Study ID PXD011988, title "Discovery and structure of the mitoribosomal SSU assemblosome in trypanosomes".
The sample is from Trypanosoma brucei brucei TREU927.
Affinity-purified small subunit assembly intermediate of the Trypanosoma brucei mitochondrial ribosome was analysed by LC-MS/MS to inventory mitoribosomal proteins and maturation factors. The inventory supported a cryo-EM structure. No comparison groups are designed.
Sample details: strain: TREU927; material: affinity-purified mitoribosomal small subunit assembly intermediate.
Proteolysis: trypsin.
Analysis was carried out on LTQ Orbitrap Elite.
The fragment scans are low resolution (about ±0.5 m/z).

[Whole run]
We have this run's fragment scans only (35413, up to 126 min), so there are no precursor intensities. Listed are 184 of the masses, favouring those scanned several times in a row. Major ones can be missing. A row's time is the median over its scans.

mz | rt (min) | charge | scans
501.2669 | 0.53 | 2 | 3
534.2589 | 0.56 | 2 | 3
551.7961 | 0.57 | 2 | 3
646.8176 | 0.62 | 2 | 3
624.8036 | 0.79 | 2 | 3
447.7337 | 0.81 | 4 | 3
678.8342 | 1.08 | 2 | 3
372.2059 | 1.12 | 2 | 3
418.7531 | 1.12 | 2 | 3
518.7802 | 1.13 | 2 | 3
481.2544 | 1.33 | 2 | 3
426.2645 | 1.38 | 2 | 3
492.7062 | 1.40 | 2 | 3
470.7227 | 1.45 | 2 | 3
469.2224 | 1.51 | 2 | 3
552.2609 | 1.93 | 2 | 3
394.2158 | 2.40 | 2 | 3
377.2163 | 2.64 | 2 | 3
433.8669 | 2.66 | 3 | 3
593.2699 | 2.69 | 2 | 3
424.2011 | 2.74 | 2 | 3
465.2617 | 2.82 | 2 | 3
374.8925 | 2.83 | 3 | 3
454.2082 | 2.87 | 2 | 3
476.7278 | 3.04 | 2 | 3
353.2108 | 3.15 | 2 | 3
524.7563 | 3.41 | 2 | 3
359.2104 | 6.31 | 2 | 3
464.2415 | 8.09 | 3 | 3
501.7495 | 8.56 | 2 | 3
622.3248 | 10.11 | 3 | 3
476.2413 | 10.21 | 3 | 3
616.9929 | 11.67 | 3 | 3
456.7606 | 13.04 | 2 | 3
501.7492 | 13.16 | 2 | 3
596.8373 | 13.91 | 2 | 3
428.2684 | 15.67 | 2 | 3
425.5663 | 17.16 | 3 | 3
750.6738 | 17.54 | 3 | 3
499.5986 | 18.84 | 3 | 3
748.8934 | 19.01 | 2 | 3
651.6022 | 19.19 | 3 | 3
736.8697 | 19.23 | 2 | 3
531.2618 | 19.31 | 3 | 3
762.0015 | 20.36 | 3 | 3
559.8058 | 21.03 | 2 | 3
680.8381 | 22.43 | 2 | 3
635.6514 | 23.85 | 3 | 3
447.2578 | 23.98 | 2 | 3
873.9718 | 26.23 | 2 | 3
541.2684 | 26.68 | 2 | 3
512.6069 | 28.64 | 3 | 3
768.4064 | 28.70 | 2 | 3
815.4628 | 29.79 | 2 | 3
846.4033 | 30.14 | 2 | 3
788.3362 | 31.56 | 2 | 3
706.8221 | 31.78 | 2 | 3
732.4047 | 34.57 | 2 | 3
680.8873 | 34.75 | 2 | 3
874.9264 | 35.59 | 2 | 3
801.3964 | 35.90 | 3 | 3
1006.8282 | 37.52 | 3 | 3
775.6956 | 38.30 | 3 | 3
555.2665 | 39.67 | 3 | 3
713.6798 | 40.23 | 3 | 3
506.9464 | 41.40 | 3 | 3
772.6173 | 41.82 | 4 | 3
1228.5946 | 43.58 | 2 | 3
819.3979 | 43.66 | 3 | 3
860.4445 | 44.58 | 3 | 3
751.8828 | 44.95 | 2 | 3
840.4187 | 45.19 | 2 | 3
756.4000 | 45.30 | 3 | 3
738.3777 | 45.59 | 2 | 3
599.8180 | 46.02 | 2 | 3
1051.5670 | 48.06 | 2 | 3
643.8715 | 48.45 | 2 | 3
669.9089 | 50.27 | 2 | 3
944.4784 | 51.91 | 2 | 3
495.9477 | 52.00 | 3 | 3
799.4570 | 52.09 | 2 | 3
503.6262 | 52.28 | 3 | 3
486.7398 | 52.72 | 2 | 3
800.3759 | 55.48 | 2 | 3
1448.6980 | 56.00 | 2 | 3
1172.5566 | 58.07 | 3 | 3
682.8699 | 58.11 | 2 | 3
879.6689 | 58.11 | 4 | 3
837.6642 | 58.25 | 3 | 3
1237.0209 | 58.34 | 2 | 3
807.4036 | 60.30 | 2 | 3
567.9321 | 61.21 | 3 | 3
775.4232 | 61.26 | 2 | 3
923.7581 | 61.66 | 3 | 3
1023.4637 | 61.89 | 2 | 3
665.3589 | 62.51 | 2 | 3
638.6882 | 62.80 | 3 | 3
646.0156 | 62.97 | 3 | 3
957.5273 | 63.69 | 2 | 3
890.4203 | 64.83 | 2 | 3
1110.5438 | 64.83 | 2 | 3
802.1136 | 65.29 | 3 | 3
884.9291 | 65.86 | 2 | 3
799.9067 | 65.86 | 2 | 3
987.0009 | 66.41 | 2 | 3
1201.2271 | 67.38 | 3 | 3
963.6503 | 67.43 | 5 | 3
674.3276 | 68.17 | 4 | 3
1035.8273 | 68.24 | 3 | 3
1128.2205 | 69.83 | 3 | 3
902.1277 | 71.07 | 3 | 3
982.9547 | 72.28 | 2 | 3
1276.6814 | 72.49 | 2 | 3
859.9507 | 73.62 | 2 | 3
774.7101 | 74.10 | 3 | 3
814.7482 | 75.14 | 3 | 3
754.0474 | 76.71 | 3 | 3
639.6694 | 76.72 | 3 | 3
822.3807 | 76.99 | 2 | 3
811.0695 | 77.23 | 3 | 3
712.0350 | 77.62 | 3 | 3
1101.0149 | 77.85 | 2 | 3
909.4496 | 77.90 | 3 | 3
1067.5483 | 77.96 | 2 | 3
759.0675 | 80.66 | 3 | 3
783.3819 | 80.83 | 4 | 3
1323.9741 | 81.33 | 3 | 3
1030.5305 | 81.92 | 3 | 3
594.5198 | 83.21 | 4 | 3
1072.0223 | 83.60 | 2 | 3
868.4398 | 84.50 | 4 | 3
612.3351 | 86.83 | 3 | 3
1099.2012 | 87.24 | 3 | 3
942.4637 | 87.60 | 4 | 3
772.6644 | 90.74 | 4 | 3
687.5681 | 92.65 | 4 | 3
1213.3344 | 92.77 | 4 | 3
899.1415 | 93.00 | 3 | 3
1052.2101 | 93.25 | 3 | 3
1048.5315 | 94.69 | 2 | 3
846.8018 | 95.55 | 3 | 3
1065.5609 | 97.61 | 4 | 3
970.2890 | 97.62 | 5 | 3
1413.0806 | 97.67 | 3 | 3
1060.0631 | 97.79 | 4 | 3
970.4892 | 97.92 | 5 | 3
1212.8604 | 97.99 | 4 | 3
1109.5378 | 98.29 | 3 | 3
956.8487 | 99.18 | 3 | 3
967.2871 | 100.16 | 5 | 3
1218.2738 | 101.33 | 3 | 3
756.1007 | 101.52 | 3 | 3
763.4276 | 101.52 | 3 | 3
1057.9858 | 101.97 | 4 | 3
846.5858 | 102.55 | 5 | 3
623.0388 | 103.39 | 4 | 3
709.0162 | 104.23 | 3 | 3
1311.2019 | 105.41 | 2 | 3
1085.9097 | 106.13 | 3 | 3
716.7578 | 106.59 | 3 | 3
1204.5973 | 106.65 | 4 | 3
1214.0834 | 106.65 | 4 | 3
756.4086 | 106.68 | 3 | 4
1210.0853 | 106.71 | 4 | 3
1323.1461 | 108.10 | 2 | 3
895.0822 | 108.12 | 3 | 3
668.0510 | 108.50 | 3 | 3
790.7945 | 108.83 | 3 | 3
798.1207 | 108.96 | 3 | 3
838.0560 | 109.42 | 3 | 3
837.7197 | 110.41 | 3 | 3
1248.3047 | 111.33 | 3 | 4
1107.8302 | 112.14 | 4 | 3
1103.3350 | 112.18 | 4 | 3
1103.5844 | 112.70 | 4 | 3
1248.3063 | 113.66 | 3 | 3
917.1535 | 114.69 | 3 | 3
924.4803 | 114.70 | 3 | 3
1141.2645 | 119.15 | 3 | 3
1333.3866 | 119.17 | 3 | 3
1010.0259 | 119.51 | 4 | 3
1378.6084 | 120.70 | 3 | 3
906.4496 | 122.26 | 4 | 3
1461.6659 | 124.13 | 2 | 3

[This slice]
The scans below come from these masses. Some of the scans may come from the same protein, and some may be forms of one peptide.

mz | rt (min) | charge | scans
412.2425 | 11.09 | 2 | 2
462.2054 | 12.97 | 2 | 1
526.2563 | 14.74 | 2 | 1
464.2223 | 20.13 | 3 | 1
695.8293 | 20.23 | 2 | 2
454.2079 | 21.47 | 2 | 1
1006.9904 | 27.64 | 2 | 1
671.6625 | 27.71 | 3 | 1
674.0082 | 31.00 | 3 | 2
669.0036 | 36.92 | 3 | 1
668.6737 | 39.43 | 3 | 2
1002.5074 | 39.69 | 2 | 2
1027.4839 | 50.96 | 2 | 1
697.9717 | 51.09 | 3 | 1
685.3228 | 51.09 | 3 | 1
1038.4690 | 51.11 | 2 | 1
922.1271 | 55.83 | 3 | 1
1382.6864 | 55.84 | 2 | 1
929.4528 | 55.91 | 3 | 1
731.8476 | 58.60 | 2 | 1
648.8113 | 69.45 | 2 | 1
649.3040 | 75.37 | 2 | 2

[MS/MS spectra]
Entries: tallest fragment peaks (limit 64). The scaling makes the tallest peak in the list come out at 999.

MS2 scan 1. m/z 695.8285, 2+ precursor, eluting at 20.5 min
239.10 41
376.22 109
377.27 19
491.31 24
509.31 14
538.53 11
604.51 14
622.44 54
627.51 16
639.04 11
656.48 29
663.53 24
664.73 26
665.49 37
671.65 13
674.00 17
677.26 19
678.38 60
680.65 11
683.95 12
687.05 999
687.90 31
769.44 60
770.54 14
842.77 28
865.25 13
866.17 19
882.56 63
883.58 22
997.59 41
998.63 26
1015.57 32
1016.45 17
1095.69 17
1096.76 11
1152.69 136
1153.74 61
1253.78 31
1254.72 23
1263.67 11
Top hit: HTGGGVLFMDGGSR
Confidence: very strong, 99%
Protein: Large ribosomal subunit protein uL4m (Tb11.02.3810, Q385G8)
Fragment ions:
| m/z | ion |
|---|---|
| 239.10 | b(2) |
| 376.22 | y(4) |
| 377.27 | y(4) isotope |
| 687.05 | p-H2O++ |
| 997.59 | b(10)-H2O |
| 998.63 | b(10)-H2O isotope |
| 1015.57 | b(10) |
| 1016.45 | b(10) isotope |
| 1152.69 | y(12) |
| 1153.74 | y(12) isotope |
| 1253.78 | y(13) |
| 1254.72 | y(13) isotope |

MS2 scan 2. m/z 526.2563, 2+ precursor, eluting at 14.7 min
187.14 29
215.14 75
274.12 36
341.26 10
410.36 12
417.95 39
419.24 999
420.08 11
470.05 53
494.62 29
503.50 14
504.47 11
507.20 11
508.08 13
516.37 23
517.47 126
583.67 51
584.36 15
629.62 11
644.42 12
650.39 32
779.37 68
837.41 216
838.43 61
Top hit: ITPSSEFDR
Confidence: strong, 90%
Protein: Large ribosomal subunit protein uL4m (Tb11.02.3810, Q385G8)
Fragment ions:
| m/z | ion |
|---|---|
| 187.14 | a(2) |
| 215.14 | b(2) |
| 419.24 | y(7)++ |
| 470.05 | y(8)++ |
| 517.47 | p-H2O++ |
| 837.41 | y(7) |
| 838.43 | y(7) isotope |

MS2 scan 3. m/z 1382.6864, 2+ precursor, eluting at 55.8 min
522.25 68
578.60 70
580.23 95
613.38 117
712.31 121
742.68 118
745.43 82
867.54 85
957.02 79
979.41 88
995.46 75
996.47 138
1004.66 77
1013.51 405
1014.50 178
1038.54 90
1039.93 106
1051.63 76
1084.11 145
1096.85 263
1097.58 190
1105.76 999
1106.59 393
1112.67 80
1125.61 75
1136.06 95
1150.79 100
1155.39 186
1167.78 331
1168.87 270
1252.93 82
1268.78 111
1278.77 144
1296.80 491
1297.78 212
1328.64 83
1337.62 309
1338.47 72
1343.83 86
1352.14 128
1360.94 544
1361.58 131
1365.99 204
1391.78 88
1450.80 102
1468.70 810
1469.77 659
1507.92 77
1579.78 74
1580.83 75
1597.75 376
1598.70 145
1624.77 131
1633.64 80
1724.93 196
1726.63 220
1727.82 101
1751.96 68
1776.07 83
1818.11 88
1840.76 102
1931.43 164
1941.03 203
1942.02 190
Top hit: LQVVDRLTLEEPTQEC(+57.02)YLELC(+57.02)R
Confidence: strong, 90%
Protein: Large ribosomal subunit protein uL4m (Tb11.02.3810, Q385G8)
Fragment ions:
| m/z | ion |
|---|---|
| 995.46 | y(7)-H2O |
| 996.47 | y(7)-NH3 |
| 1013.51 | y(7) |
| 1014.50 | y(7) isotope |
| 1105.76 | y(17)++ |
| 1125.61 | y(8)-NH3 |
| 1150.79 | b(10)-NH3 |
| 1167.78 | b(10) |
| 1168.87 | b(10) isotope |
| 1268.78 | a(11) |
| 1278.77 | b(11)-H2O |
| 1296.80 | b(11) |
| 1297.78 | b(11) isotope |
| 1468.70 | y(11) |
| 1469.77 | y(11) isotope |
| 1579.78 | y(12)-H2O |
| 1580.83 | y(12)-H2O isotope |
| 1597.75 | y(12) |
| 1598.70 | y(12) isotope |
| 1751.96 | b(15) |
| 1941.03 | y(15) |
| 1942.02 | y(15) isotope |

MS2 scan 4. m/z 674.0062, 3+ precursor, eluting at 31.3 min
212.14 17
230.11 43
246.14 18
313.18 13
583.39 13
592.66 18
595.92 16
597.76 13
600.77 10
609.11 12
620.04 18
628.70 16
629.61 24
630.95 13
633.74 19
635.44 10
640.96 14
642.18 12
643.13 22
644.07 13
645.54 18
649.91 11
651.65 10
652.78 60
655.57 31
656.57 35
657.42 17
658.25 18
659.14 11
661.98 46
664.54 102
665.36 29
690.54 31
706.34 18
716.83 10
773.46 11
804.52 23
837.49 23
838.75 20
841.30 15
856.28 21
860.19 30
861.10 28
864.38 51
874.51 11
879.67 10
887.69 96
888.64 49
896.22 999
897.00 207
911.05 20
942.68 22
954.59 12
Top hit: TKPSKPWNMLMPTM(+15.99)DVK
Confidence: weak, 55%
Alternative assignments: TKPSKPWNMLM(+15.99)PTMDVK - very weak, 30%
The doubt is over which residue is modified.
Protein: Large ribosomal subunit protein uL4m (Tb11.02.3810, Q385G8)
Fragment ions (first sequence):
| m/z | ion |
|---|---|
| 230.11 | b(2) |
| 837.49 | y(7) |
| 887.69 | b(15)++ or y(15)-NH3++ |
| 896.22 | y(15)++ |

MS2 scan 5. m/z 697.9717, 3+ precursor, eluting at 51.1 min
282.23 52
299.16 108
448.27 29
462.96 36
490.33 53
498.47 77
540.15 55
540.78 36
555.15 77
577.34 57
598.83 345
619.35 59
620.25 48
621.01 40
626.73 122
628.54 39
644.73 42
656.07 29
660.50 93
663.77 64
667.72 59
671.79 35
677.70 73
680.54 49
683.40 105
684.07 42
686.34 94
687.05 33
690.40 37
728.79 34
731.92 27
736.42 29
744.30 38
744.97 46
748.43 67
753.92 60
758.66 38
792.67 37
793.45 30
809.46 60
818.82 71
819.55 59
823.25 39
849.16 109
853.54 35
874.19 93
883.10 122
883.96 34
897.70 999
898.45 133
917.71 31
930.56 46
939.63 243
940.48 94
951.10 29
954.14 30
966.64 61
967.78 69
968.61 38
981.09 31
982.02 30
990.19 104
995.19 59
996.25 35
Top hit: LTLEEPTQEC(+57.02)YLELC(+57.02)R, carrying a calcium ion in place of two protons (+37.947 Da) at an undetermined site
Confidence: strong, 90%
Protein: Large ribosomal subunit protein uL4m (Tb11.02.3810, Q385G8)
Fragment ions:
| m/z | ion |
|---|---|
| 448.27 | y(3) |
| 577.34 | y(4) |
| 626.73 | y(9)-H2O++ |
| 686.34 | y(10)++ |
| 690.40 | y(5) |
| 853.54 | y(6) |
| 874.19 | y(13)-H2O++ or y(13)-NH3++ |
| 883.10 | y(13)++ |
| 939.63 | y(14)++ |
| 990.19 | y(15)++ |

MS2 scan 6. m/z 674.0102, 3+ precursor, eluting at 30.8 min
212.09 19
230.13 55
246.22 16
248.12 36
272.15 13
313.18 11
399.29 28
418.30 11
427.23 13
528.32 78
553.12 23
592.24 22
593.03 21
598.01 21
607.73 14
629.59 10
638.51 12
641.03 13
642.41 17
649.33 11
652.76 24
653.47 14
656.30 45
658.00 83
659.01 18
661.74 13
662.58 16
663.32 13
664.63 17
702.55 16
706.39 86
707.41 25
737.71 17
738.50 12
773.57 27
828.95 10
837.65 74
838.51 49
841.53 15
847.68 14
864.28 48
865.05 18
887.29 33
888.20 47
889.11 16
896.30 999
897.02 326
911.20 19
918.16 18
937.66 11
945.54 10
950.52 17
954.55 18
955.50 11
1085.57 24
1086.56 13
Top hit: TKPSKPWNMLMPTM(+15.99)DVK
Confidence: strong, 85%
Protein: Large ribosomal subunit protein uL4m (Tb11.02.3810, Q385G8)
Fragment ions:
| m/z | ion |
|---|---|
| 230.13 | b(2) |
| 658.00 | b(11)++ |
| 706.39 | y(6) |
| 707.41 | y(6) isotope |
| 837.65 | y(7) |
| 838.51 | y(7) isotope |
| 888.20 | b(15)++ |
| 896.30 | y(15)++ |

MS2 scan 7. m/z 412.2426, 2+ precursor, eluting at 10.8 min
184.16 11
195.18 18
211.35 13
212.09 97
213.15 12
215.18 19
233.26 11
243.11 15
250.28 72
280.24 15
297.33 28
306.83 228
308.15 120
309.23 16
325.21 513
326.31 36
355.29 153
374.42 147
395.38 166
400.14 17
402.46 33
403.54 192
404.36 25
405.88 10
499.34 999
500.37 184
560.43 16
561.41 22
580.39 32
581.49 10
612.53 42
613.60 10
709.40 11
Top hit: NPIPINR
Confidence: very strong, 98%
Protein: Large ribosomal subunit protein uL4m (Tb11.02.3810, Q385G8)
Fragment ions:
| m/z | ion |
|---|---|
| 212.09 | b(2) |
| 250.28 | y(4)++ |
| 297.33 | a(3) |
| 306.83 | y(5)++ |
| 308.15 | b(3)-NH3 |
| 325.21 | b(3) |
| 355.29 | y(6)++ |
| 402.46 | y(3) |
| 403.54 | p-H2O++ |
| 499.34 | y(4) |
| 500.37 | y(4) isotope |
| 612.53 | y(5) |
| 613.60 | y(5) isotope |

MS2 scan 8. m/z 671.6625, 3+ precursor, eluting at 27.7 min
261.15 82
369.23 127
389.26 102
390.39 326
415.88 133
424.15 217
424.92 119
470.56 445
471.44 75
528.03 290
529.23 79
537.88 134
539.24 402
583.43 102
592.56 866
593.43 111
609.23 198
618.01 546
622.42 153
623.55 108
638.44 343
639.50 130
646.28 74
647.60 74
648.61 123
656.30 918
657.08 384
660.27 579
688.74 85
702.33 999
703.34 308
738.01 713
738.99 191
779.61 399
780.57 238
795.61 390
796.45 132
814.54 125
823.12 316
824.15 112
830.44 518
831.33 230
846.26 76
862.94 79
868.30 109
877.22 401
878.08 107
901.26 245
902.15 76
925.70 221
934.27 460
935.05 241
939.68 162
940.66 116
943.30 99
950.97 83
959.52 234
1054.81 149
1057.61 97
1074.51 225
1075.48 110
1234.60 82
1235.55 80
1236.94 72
Top hit: IVRPTVLC(+57.02)DEQYDYNK
Confidence: very strong, 99%
Protein: Large ribosomal subunit protein uL4m (Tb11.02.3810, Q385G8)
Fragment ions:
| m/z | ion |
|---|---|
| 261.15 | y(2) |
| 369.23 | b(3) |
| 390.39 | b(7)++ |
| 415.88 | y(6)++ |
| 424.15 | y(3) |
| 470.56 | b(8)++ |
| 528.03 | b(9)++ |
| 537.88 | y(8)++ |
| 539.24 | y(4) |
| 583.43 | b(10)-H2O++ |
| 592.56 | b(10)++ |
| 618.01 | y(9)++ |
| 647.60 | b(11)-H2O++ |
| 656.30 | b(11)++ |
| 702.33 | y(5) |
| 703.34 | y(5) isotope |
| 738.01 | b(12)++ |
| 779.61 | b(7) |
| 780.57 | b(7) isotope |
| 795.61 | b(13)++ |
| 823.12 | y(13)++ |
| 830.44 | y(6) |
| 831.33 | y(6) isotope |
| 877.22 | b(14)++ |
| 901.26 | y(14)++ |
| 934.27 | b(15)++ |
| 939.68 | b(8) |
| 940.66 | b(8) isotope |
| 959.52 | y(7) |
| 1074.51 | y(8) |
| 1075.48 | y(8) isotope |
| 1234.60 | y(9) |
| 1235.55 | y(9) isotope |

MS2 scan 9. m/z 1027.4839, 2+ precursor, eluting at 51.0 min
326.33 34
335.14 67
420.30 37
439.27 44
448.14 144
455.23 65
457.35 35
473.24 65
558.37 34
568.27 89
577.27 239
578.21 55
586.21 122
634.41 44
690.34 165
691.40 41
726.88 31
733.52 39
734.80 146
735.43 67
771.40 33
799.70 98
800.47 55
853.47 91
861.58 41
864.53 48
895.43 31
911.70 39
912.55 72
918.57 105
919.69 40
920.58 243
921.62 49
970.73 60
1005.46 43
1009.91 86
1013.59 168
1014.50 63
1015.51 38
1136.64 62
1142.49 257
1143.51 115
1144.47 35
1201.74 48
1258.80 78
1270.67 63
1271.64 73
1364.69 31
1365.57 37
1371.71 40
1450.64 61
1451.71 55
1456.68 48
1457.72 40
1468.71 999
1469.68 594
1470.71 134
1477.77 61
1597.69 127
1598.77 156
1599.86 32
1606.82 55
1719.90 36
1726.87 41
Against scan 5, this peptide measures about 37.94 Da lighter. Shared peaks include scan 5's y(3), y(4), y(5) and y(6). Shifted by that mass, divided by the ion's charge: that scan's y(14)++ to 920.58.
Top hit: LTLEEPTQEC(+57.02)YLELC(+57.02)R
Confidence: very strong, 99%
Protein: Large ribosomal subunit protein uL4m (Tb11.02.3810, Q385G8)
Fragment ions:
| m/z | ion |
|---|---|
| 335.14 | y(2) |
| 439.27 | b(4)-H2O |
| 448.14 | y(3) |
| 457.35 | b(4) |
| 558.37 | a(5) |
| 568.27 | b(5)-H2O |
| 577.27 | y(4) |
| 578.21 | y(4) isotope |
| 586.21 | b(5) |
| 690.34 | y(5) |
| 691.40 | y(5) isotope |
| 734.80 | y(11)++ |
| 799.70 | y(12)++ |
| 853.47 | y(6) |
| 895.43 | b(8)-NH3 |
| 912.55 | b(8) |
| 920.58 | y(14)++ |
| 1013.59 | y(7) |
| 1014.50 | y(7) isotope |
| 1142.49 | y(8) |
| 1143.51 | y(8) isotope |
| 1270.67 | y(9) |
| 1364.69 | b(11) |
| 1371.71 | y(10) |
| 1450.64 | y(11)-H2O |
| 1468.71 | y(11) |
| 1469.68 | y(11) isotope |
| 1477.77 | b(12) |
| 1597.69 | y(12) |
| 1598.77 | y(12) isotope |
| 1606.82 | b(13) |
| 1719.90 | b(14) |
| 1726.87 | y(13) |

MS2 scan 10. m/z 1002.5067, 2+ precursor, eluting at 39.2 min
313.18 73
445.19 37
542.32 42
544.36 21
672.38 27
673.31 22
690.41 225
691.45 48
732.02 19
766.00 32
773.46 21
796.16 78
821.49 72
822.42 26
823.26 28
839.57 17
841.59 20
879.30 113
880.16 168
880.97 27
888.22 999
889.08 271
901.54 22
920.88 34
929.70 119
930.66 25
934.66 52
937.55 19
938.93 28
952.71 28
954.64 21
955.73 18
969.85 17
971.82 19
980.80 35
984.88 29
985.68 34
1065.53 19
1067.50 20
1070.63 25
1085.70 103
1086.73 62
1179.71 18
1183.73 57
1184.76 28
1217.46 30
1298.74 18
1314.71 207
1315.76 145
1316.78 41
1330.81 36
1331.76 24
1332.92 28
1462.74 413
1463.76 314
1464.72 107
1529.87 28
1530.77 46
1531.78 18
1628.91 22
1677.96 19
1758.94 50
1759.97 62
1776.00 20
Against scan 6, this peptide measures about 16.01 Da lighter. Moved by the same mass, divided by the ion's charge: that scan's b(15)++ to 880.16, y(6) to 690.41, y(7) to 821.49, y(15)++ to 888.22.
Top hit: TKPSKPWNMLMPTMDVK
Confidence: very strong, 99%
Protein: Large ribosomal subunit protein uL4m (Tb11.02.3810, Q385G8)
Fragment ions:
| m/z | ion |
|---|---|
| 542.32 | b(5) |
| 672.38 | y(6)-H2O |
| 690.41 | y(6) |
| 691.45 | y(6) isotope |
| 796.16 | y(13)++ |
| 821.49 | y(7) |
| 822.42 | y(7) isotope |
| 879.30 | y(15)-H2O++ |
| 880.16 | b(15)++ |
| 888.22 | y(15)++ |
| 929.70 | b(16)++ |
| 934.66 | y(8) |
| 1065.53 | y(9) |
| 1070.63 | b(9) |
| 1183.73 | b(10) |
| 1184.76 | b(10) isotope |
| 1314.71 | b(11) |
| 1315.76 | b(11) isotope |
| 1462.74 | y(12) |
| 1463.76 | y(12) isotope |
| 1758.94 | b(15) |
| 1759.97 | b(15) isotope |

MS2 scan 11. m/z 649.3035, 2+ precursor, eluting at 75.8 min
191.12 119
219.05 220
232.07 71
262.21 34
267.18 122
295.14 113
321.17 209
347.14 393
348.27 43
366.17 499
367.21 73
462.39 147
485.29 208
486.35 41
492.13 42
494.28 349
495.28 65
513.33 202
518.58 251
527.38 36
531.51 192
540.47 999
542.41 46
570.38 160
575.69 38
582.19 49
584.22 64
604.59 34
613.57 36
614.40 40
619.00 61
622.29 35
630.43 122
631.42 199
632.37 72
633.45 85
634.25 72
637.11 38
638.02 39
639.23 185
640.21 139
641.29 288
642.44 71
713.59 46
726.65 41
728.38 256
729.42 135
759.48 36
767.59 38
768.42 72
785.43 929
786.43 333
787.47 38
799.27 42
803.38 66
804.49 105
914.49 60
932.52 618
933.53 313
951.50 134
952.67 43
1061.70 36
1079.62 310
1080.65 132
Top hit: AFFFGSFFN(+0.98)GR
Confidence: very strong, 98%
Protein: Large ribosomal subunit protein uL4m (Tb11.02.3810, Q385G8)
Fragment ions:
| m/z | ion |
|---|---|
| 191.12 | a(2) |
| 219.05 | b(2) |
| 232.07 | y(2) |
| 321.17 | y(5)++ |
| 347.14 | y(3) |
| 366.17 | b(3) |
| 367.21 | b(3) isotope |
| 485.29 | a(4) |
| 494.28 | y(4) |
| 513.33 | b(4) |
| 531.51 | y(9)-H2O++ |
| 540.47 | y(9)++ |
| 542.41 | a(5) |
| 570.38 | b(5) |
| 639.23 | b(6)-H2O |
| 641.29 | y(5) |
| 642.44 | y(5) isotope |
| 728.38 | y(6) |
| 729.42 | y(6) isotope |
| 768.42 | y(7)-NH3 |
| 785.43 | y(7) |
| 786.43 | y(7) isotope |
| 804.49 | b(7) |
| 914.49 | y(8)-H2O |
| 932.52 | y(8) |
| 933.53 | y(8) isotope |
| 951.50 | b(8) |
| 952.67 | b(8) isotope |
| 1079.62 | y(9) |
| 1080.65 | y(9) isotope |

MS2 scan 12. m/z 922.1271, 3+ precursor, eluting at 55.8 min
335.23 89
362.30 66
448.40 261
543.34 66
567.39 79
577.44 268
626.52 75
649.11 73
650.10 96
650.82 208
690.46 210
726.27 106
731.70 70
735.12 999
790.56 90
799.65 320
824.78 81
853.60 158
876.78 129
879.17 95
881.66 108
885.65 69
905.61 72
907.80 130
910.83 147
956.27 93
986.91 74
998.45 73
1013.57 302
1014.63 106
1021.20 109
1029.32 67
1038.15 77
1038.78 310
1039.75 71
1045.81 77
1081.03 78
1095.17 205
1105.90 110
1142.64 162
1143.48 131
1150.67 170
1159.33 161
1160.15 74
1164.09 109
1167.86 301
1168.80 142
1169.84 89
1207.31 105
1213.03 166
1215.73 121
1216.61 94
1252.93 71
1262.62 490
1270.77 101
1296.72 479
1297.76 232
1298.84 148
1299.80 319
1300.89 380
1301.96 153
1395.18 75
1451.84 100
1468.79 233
Same neutral mass as scan 3, in a different charge state and at about the same time. Recurring here: scan 3's b(10), b(11), y(7), y(11) and y(17)++.
Top hit: LQVVDRLTLEEPTQEC(+57.02)YLELC(+57.02)R
Confidence: very strong, 99%
Protein: Large ribosomal subunit protein uL4m (Tb11.02.3810, Q385G8)
Fragment ions:
| m/z | ion |
|---|---|
| 335.23 | y(2) |
| 448.40 | y(3) |
| 577.44 | y(4) |
| 649.11 | b(11)++ |
| 690.46 | y(5) |
| 735.12 | y(11)++ |
| 790.56 | y(12)-H2O++ |
| 799.65 | y(12)++ |
| 853.60 | y(6) |
| 876.78 | b(15)++ |
| 1013.57 | y(7) |
| 1014.63 | y(7) isotope |
| 1029.32 | b(17)-H2O++ |
| 1038.15 | b(17)++ |
| 1038.78 | b(9) |
| 1039.75 | b(9) isotope |
| 1105.90 | y(17)++ |
| 1142.64 | y(8) |
| 1143.48 | y(8) isotope |
| 1159.33 | b(19)++ |
| 1167.86 | b(10) |
| 1168.80 | b(10) isotope |
| 1213.03 | y(19)++ |
| 1215.73 | b(20)++ |
| 1270.77 | y(9) |
| 1296.72 | b(11) |
| 1297.76 | b(11) isotope |
| 1468.79 | y(11) |

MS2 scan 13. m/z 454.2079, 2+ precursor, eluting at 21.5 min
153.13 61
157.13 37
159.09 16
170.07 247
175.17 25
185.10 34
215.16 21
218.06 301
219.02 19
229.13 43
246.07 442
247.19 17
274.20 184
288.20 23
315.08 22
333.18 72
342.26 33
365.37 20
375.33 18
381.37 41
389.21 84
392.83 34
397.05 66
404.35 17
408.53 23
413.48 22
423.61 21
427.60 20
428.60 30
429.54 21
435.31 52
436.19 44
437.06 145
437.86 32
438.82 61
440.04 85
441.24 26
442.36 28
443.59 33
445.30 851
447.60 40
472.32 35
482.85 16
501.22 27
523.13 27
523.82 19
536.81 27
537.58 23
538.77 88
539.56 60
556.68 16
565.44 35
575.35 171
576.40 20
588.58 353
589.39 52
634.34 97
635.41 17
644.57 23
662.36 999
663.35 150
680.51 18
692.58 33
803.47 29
Top hit: NMSWDVR
Confidence: very strong, 99%
Protein: Large ribosomal subunit protein uL4m (Tb11.02.3810, Q385G8)
Fragment ions:
| m/z | ion |
|---|---|
| 157.13 | y(1)-H2O |
| 159.09 | Imm-W |
| 175.17 | y(1) |
| 218.06 | a(2) |
| 229.13 | b(2)-NH3 |
| 246.07 | b(2) |
| 274.20 | y(2) |
| 288.20 | y(4)++ |
| 315.08 | b(3)-H2O |
| 333.18 | b(3) |
| 389.21 | y(3) |
| 445.30 | p-H2O++ |
| 501.22 | b(4)-H2O |
| 575.35 | y(4) |
| 576.40 | y(4) isotope |
| 634.34 | b(5) |
| 635.41 | b(5) isotope |
| 662.36 | y(5) |
| 663.35 | y(5) isotope |

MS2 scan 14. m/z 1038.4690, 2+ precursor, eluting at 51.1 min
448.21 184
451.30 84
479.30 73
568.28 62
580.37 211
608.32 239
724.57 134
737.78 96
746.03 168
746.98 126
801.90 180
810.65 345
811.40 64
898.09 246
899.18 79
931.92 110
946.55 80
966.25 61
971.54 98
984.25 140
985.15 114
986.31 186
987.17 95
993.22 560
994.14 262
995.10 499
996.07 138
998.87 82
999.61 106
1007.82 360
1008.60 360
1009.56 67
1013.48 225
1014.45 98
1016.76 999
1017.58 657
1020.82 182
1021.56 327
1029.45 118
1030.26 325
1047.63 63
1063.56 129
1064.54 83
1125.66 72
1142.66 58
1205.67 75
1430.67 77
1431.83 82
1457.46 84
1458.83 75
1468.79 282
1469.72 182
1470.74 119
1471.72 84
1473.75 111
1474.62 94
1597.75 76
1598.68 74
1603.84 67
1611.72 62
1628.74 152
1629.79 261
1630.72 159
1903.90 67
Top hit: LTLEEPTQEC(+57.02)YLELC(+57.02)R with a sodium ion in place of a proton (+21.982 Da) (unlocalised)
Confidence: weak, 40%
Protein: Large ribosomal subunit protein uL4m (Tb11.02.3810, Q385G8), if the peptide is right
Fragment ions:
| m/z | ion |
|---|---|
| 448.21 | y(3) |
| 451.30 | a(4) |
| 479.30 | b(4) |
| 580.37 | a(5) |
| 608.32 | b(5) |
| 1013.48 | y(7) |
| 1014.45 | y(7) isotope |
| 1029.45 | p-H2O++ |
| 1063.56 | b(9) |
| 1064.54 | b(9) isotope |
| 1142.66 | y(8) |
| 1205.67 | b(10)-H2O |
| 1468.79 | y(11) |
| 1469.72 | y(11) isotope |
| 1597.75 | y(12) |
| 1598.68 | y(12) isotope |
| 1611.72 | b(13)-NH3 |
| 1628.74 | b(13) |

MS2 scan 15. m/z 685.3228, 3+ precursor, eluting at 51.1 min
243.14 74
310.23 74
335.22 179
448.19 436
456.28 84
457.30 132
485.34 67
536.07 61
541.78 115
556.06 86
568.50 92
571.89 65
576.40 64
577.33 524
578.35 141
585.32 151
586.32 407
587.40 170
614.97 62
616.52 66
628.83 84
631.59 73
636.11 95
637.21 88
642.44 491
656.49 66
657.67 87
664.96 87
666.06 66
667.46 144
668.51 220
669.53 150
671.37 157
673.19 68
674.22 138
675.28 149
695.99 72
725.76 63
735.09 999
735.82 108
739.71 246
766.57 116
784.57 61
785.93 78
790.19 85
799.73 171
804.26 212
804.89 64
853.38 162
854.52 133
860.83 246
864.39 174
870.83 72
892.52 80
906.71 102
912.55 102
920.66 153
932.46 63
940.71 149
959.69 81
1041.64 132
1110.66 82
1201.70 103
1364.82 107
The same neutral mass as scan 9, at another charge and at about the same time. The peaks in common include scan 9's b(8), y(2), y(3), y(4), y(6), y(11)++, y(12)++ and y(14)++.
Top hit: LTLEEPTQEC(+57.02)YLELC(+57.02)R
Confidence: very strong, 99%
Protein: Large ribosomal subunit protein uL4m (Tb11.02.3810, Q385G8)
Fragment ions:
| m/z | ion |
|---|---|
| 310.23 | b(3)-H2O |
| 335.22 | y(2) |
| 448.19 | y(3) |
| 457.30 | b(4) |
| 571.89 | y(8)++ |
| 577.33 | y(4) |
| 578.35 | y(4) isotope |
| 586.32 | b(5) |
| 587.40 | b(5) isotope |
| 636.11 | y(9)++ |
| 725.76 | y(11)-H2O++ |
| 735.09 | y(11)++ |
| 739.71 | b(12)++ |
| 784.57 | b(7) |
| 799.73 | y(12)++ |
| 804.26 | b(13)++ |
| 853.38 | y(6) |
| 860.83 | b(14)++ |
| 912.55 | b(8) |
| 920.66 | y(14)++ |
| 940.71 | b(15)++ |
| 1041.64 | b(9) |
| 1201.70 | b(10) |

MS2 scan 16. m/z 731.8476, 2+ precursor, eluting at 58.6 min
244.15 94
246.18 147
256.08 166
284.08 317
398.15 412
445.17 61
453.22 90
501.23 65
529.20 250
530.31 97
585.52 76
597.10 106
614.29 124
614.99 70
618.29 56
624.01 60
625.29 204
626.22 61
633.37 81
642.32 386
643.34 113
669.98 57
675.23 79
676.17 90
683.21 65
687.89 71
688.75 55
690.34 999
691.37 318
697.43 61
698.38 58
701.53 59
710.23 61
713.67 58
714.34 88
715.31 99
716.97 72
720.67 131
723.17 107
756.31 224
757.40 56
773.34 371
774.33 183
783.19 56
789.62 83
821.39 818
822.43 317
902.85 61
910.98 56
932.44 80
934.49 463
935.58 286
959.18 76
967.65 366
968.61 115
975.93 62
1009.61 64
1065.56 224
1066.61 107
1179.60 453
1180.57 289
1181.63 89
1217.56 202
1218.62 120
Relative to scan 10, this peptide measures about 541.32 Da lighter. Shared peaks include that scan's y(6), y(7), y(8) and y(9). Shifted by that mass: that scan's b(9) to 529.20 (b(4) here), b(10) to 642.32 (b(5) here), b(11) to 773.34 (b(6) here), b(15) to 1217.56 (b(10) here).
Top hit: PWNMLMPTMDVK
Confidence: very strong, 99%
Protein: Large ribosomal subunit protein uL4m (Tb11.02.3810, Q385G8)
Fragment ions:
| m/z | ion |
|---|---|
| 246.18 | y(2) |
| 256.08 | a(2) |
| 284.08 | b(2) |
| 398.15 | b(3) |
| 501.23 | a(4) |
| 529.20 | b(4) |
| 530.31 | b(4) isotope |
| 614.29 | a(5) |
| 625.29 | b(5)-NH3 |
| 626.22 | b(5)-NH3 isotope |
| 642.32 | b(5) |
| 643.34 | b(5) isotope |
| 690.34 | y(6) |
| 691.37 | y(6) isotope |
| 723.17 | p-H2O++ |
| 756.31 | b(6)-NH3 |
| 757.40 | b(6)-NH3 isotope |
| 773.34 | b(6) |
| 774.33 | b(6) isotope |
| 821.39 | y(7) |
| 822.43 | y(7) isotope |
| 934.49 | y(8) |
| 935.58 | y(8) isotope |
| 1065.56 | y(9) |
| 1066.61 | y(9) isotope |
| 1179.60 | y(10) |
| 1180.57 | y(10) isotope |
| 1217.56 | b(10) |
| 1218.62 | b(10) isotope |

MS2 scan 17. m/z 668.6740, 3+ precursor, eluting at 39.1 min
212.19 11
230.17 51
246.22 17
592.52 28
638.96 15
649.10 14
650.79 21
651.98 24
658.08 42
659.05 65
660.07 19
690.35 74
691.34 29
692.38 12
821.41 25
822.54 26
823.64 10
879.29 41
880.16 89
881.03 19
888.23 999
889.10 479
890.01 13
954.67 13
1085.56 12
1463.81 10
The same neutral mass as scan 10, in a different charge state and at about the same time. Shared peaks include scan 10's b(15)++, y(6), y(7) and y(15)++.
Top hit: TKPSKPWNMLMPTMDVK
Confidence: strong, 90%
Protein: Large ribosomal subunit protein uL4m (Tb11.02.3810, Q385G8)
Fragment ions:
| m/z | ion |
|---|---|
| 230.17 | b(2) |
| 246.22 | y(2) |
| 658.08 | b(11)++ |
| 690.35 | y(6) |
| 691.34 | y(6) isotope |
| 821.41 | y(7) |
| 822.54 | b(14)++ |
| 880.16 | b(15)++ |
| 888.23 | y(15)++ |

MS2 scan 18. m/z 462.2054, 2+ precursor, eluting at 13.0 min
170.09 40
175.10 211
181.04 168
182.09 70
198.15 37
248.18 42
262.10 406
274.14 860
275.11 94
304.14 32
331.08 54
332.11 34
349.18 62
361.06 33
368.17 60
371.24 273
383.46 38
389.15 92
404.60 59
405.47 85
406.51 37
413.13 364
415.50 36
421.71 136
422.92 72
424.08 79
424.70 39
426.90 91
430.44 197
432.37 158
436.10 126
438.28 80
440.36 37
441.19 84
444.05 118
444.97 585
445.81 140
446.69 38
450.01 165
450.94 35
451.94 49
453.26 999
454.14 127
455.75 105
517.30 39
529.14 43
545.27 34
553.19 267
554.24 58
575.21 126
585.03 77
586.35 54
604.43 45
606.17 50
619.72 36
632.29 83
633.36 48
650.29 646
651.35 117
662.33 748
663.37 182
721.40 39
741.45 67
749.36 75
Against scan 13, this peptide measures about 16.00 Da heavier. Shared peaks include that scan's y(1), y(2), y(3), y(4) and y(5). Shifted by that mass: scan 13's b(2) to 262.10, b(3) to 349.18, b(5) to 650.29.
Top hit: NM(+15.99)SWDVR
Confidence: very strong, 99%
Protein: Large ribosomal subunit protein uL4m (Tb11.02.3810, Q385G8)
Fragment ions:
| m/z | ion |
|---|---|
| 175.10 | y(1) |
| 262.10 | b(2) |
| 274.14 | y(2) |
| 331.08 | b(3)-H2O |
| 349.18 | b(3) |
| 371.24 | y(3)-H2O |
| 389.15 | y(3) |
| 453.26 | p-H2O++ |
| 575.21 | y(4) |
| 632.29 | b(5)-H2O |
| 650.29 | b(5) |
| 651.35 | b(5) isotope |
| 662.33 | y(5) |
| 663.37 | y(5) isotope |
| 749.36 | b(6) |

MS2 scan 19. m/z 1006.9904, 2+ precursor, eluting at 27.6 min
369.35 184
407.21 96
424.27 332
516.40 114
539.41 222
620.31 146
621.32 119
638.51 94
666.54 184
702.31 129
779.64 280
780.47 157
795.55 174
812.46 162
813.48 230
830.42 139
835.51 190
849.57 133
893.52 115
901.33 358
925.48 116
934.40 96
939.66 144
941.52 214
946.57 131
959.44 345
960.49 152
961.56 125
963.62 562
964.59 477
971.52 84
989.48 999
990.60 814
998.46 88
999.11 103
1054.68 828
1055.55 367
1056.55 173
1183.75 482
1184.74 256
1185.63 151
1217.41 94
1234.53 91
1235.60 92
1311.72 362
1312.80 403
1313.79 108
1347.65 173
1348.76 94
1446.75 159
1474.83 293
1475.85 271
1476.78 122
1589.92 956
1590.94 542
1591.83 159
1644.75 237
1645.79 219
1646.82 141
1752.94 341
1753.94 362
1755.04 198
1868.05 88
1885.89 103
The same neutral mass as scan 8, in a different charge state and at about the same time. Shared peaks include that scan's b(13)++, y(3), y(4), y(5), y(6), y(7), y(9) and y(14)++.
Top hit: IVRPTVLC(+57.02)DEQYDYNK
Confidence: very strong, 99%
Protein: Large ribosomal subunit protein uL4m (Tb11.02.3810, Q385G8)
Fragment ions:
| m/z | ion |
|---|---|
| 369.35 | b(3) |
| 407.21 | y(3)-NH3 |
| 424.27 | y(3) |
| 539.41 | y(4) |
| 638.51 | a(6) |
| 666.54 | b(6) |
| 702.31 | y(5) |
| 779.64 | b(7) |
| 780.47 | b(7) isotope |
| 795.55 | b(13)++ |
| 812.46 | y(6)-H2O |
| 813.48 | y(6)-NH3 |
| 830.42 | y(6) |
| 901.33 | y(14)++ |
| 939.66 | b(8) |
| 941.52 | y(7)-H2O or y(15)-H2O++ |
| 959.44 | y(7) |
| 960.49 | y(7) isotope |
| 1054.68 | b(9) |
| 1055.55 | b(9) isotope |
| 1183.75 | b(10) |
| 1184.74 | b(10) isotope |
| 1234.53 | y(9) |
| 1311.72 | b(11) |
| 1347.65 | y(10) |
| 1348.76 | y(10) isotope |
| 1446.75 | y(11) |
| 1474.83 | b(12) |
| 1475.85 | b(12) isotope |
| 1589.92 | b(13) |
| 1590.94 | b(13) isotope |
| 1644.75 | y(13) |
| 1645.79 | y(13) isotope |
| 1752.94 | b(14) |
| 1753.94 | b(14) isotope |

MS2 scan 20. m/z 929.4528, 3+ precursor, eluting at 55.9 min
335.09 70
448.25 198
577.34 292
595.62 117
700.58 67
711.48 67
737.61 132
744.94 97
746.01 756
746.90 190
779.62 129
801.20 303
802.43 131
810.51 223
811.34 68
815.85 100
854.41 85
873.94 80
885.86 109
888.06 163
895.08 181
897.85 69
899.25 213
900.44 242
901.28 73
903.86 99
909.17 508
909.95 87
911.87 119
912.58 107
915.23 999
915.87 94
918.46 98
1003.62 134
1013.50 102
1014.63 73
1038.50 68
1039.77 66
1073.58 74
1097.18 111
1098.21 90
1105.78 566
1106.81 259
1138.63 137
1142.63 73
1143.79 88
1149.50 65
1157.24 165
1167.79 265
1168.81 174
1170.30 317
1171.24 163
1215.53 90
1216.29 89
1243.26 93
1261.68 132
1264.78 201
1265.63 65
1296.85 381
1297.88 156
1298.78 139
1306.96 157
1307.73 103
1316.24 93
Top hit: LQVVDRLTLEEPTQEC(+57.02)YLELC(+57.02)R with a sodium ion in place of a proton (+21.982 Da); the site is not settled
Confidence: weak, 40%
Protein: Large ribosomal subunit protein uL4m (Tb11.02.3810, Q385G8), if the peptide is right
Fragment ions:
| m/z | ion |
|---|---|
| 335.09 | y(2) |
| 448.25 | y(3) |
| 577.34 | y(4) |
| 711.48 | b(6) |
| 744.94 | y(17)+++ |
| 746.01 | y(11)++ |
| 810.51 | y(12)++ |
| 1013.50 | y(7) |
| 1014.63 | y(7) isotope |
| 1105.78 | b(18)++ |
| 1167.79 | b(10) |
| 1168.81 | b(10) isotope |
| 1170.30 | b(19)++ |
| 1296.85 | b(11) |
| 1297.88 | b(11) isotope |
| 1306.96 | b(21)++ |

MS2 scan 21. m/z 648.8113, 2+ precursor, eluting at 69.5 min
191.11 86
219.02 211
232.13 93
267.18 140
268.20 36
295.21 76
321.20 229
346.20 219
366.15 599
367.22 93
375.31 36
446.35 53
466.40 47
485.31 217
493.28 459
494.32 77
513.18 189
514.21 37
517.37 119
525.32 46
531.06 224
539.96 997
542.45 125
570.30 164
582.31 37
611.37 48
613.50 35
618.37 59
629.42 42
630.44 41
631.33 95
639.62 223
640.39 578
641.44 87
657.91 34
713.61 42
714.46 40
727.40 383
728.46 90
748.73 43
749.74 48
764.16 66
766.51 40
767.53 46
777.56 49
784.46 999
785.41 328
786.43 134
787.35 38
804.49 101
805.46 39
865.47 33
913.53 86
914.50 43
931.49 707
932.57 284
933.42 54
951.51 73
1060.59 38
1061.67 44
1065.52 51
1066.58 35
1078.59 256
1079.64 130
Compared with scan 11, the neutral mass is about 0.98 Da lighter. Shared peaks include that scan's b(2), b(3), b(4), b(5), b(7), b(8) and y(2).
Top hit: AFFFGSFFNGR
Confidence: very strong, 99%
Protein: Large ribosomal subunit protein uL4m (Tb11.02.3810, Q385G8)
Fragment ions:
| m/z | ion |
|---|---|
| 191.11 | a(2) |
| 219.02 | b(2) |
| 232.13 | y(2) |
| 346.20 | y(3) |
| 366.15 | b(3) |
| 367.22 | b(3) isotope |
| 466.40 | y(8)++ |
| 485.31 | a(4) |
| 493.28 | y(4) |
| 494.32 | y(4) isotope |
| 513.18 | b(4) |
| 514.21 | b(4) isotope |
| 539.96 | y(9)++ |
| 570.30 | b(5) |
| 613.50 | y(10)++ |
| 629.42 | a(6) |
| 640.39 | y(5) |
| 641.44 | y(5) isotope |
| 727.40 | y(6) |
| 728.46 | y(6) isotope |
| 766.51 | y(7)-H2O |
| 784.46 | y(7) |
| 785.41 | y(7) isotope |
| 804.49 | b(7) |
| 805.46 | b(7) isotope |
| 913.53 | y(8)-H2O |
| 931.49 | y(8) |
| 932.57 | y(8) isotope |
| 951.51 | b(8) |
| 1060.59 | y(9)-H2O |
| 1065.52 | b(9) |
| 1066.58 | b(9) isotope |
| 1078.59 | y(9) |
| 1079.64 | y(9) isotope |

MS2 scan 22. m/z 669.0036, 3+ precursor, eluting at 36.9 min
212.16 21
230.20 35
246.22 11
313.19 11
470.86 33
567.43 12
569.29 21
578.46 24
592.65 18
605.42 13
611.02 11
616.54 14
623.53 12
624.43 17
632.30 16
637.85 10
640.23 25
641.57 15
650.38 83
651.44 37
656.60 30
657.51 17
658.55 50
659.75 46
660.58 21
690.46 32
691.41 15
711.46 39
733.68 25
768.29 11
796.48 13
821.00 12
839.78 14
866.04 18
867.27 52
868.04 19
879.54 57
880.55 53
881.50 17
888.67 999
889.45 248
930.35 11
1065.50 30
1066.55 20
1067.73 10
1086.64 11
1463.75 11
Compared with scan 17, this peptide measures about 0.99 Da heavier. Shared peaks include that scan's b(2), b(11)++, y(6) and y(15)++.
Top hit: TKPSKPWN(+0.98)MLMPTMDVK
Confidence: strong, 95%
Protein: Large ribosomal subunit protein uL4m (Tb11.02.3810, Q385G8)
Fragment ions:
| m/z | ion |
|---|---|
| 212.16 | b(2)-H2O |
| 230.20 | b(2) |
| 470.86 | b(8)++ |
| 658.55 | b(11)++ |
| 690.46 | y(6) |
| 691.41 | y(6) isotope |
| 879.54 | y(15)-H2O++ |
| 888.67 | y(15)++ |
| 1065.50 | y(9) |
| 1066.55 | y(9) isotope |
| 1463.75 | y(12) |

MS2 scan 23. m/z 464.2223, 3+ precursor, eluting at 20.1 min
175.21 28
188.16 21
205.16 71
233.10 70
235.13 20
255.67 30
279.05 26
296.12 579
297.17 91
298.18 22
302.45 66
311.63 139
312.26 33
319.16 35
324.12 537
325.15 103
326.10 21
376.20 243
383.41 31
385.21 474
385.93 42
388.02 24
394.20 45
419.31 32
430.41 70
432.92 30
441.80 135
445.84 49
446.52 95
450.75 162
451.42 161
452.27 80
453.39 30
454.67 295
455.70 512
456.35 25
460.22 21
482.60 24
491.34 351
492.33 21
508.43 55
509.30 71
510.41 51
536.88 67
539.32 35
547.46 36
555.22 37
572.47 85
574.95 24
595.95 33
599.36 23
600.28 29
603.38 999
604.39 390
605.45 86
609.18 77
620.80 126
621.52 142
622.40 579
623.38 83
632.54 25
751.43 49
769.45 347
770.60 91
Top hit: HTGGGVLFMDGGSR
Confidence: very strong, 99%
Protein: Large ribosomal subunit protein uL4m (Tb11.02.3810, Q385G8)
Fragment ions:
| m/z | ion |
|---|---|
| 175.21 | y(1) |
| 296.12 | b(3) |
| 311.63 | b(7)++ or y(6)++ |
| 319.16 | y(3) |
| 376.20 | y(4) |
| 385.21 | y(7)++ or b(8)++ |
| 441.80 | y(8)++ or b(9)-H2O++ |
| 450.75 | b(9)++ |
| 491.34 | y(5) or y(9)++ |
| 508.43 | b(10)++ |
| 509.30 | b(6) |
| 536.88 | b(11)++ |
| 622.40 | y(6) or b(7) |
| 769.45 | y(7) or b(8) |

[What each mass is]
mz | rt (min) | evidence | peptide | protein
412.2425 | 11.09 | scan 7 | NPIPINR | Large ribosomal subunit protein uL4m (Q385G8)
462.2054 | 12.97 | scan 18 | NM(+15.99)SWDVR | Large ribosomal subunit protein uL4m (Q385G8)
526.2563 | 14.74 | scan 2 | ITPSSEFDR | Large ribosomal subunit protein uL4m (Q385G8)
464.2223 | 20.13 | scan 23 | HTGGGVLFMDGGSR | Large ribosomal subunit protein uL4m (Q385G8)
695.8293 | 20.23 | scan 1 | HTGGGVLFMDGGSR | Large ribosomal subunit protein uL4m (Q385G8)
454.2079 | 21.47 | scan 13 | NMSWDVR | Large ribosomal subunit protein uL4m (Q385G8)
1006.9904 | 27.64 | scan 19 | IVRPTVLC(+57.02)DEQYDYNK | Large ribosomal subunit protein uL4m (Q385G8)
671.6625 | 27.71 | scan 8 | IVRPTVLC(+57.02)DEQYDYNK | Large ribosomal subunit protein uL4m (Q385G8)
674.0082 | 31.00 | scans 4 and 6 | TKPSKPWNMLMPTM(+15.99)DVK | Large ribosomal subunit protein uL4m (Q385G8)
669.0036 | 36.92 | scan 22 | TKPSKPWN(+0.98)MLMPTMDVK | Large ribosomal subunit protein uL4m (Q385G8)
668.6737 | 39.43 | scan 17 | TKPSKPWNMLMPTMDVK | Large ribosomal subunit protein uL4m (Q385G8)
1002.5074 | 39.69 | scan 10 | TKPSKPWNMLMPTMDVK | Large ribosomal subunit protein uL4m (Q385G8)
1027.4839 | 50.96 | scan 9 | LTLEEPTQEC(+57.02)YLELC(+57.02)R | Large ribosomal subunit protein uL4m (Q385G8)
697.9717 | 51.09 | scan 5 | LTLEEPTQEC(+57.02)YLELC(+57.02)R plus a calcium ion in place of two protons (+37.947 Da), site not determined | Large ribosomal subunit protein uL4m (Q385G8)
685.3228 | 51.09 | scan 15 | LTLEEPTQEC(+57.02)YLELC(+57.02)R | Large ribosomal subunit protein uL4m (Q385G8)
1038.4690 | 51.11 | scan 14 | LTLEEPTQEC(+57.02)YLELC(+57.02)R with a sodium ion in place of a proton (+21.982 Da) (unlocalised) (only a guess) | Large ribosomal subunit protein uL4m (Q385G8), if the peptide is right
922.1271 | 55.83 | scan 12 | LQVVDRLTLEEPTQEC(+57.02)YLELC(+57.02)R | Large ribosomal subunit protein uL4m (Q385G8)
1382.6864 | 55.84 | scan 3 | LQVVDRLTLEEPTQEC(+57.02)YLELC(+57.02)R | Large ribosomal subunit protein uL4m (Q385G8)
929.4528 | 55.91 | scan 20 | LQVVDRLTLEEPTQEC(+57.02)YLELC(+57.02)R, carrying a sodium ion in place of a proton (+21.982 Da) at an undetermined site (only a guess) | Large ribosomal subunit protein uL4m (Q385G8), if the peptide is right
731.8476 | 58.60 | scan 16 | PWNMLMPTMDVK | Large ribosomal subunit protein uL4m (Q385G8)
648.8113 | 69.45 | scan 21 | AFFFGSFFNGR | Large ribosomal subunit protein uL4m (Q385G8)
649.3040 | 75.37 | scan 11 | AFFFGSFFN(+0.98)GR | Large ribosomal subunit protein uL4m (Q385G8)

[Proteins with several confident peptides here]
- Scans 1, 2, 3, 4, 5, 6, 7, 8, 9, 10, 11, 12, 13, 15, 16, 17, 18, 19, 21, 22 and 23: 10 peptides of Large ribosomal subunit protein uL4m (Tb11.02.3810, Q385G8). These scans cover residues 93-109, 128-190, 193-208 and 223-229 of its 351 residues. Scans 14 and 20 may belong here too.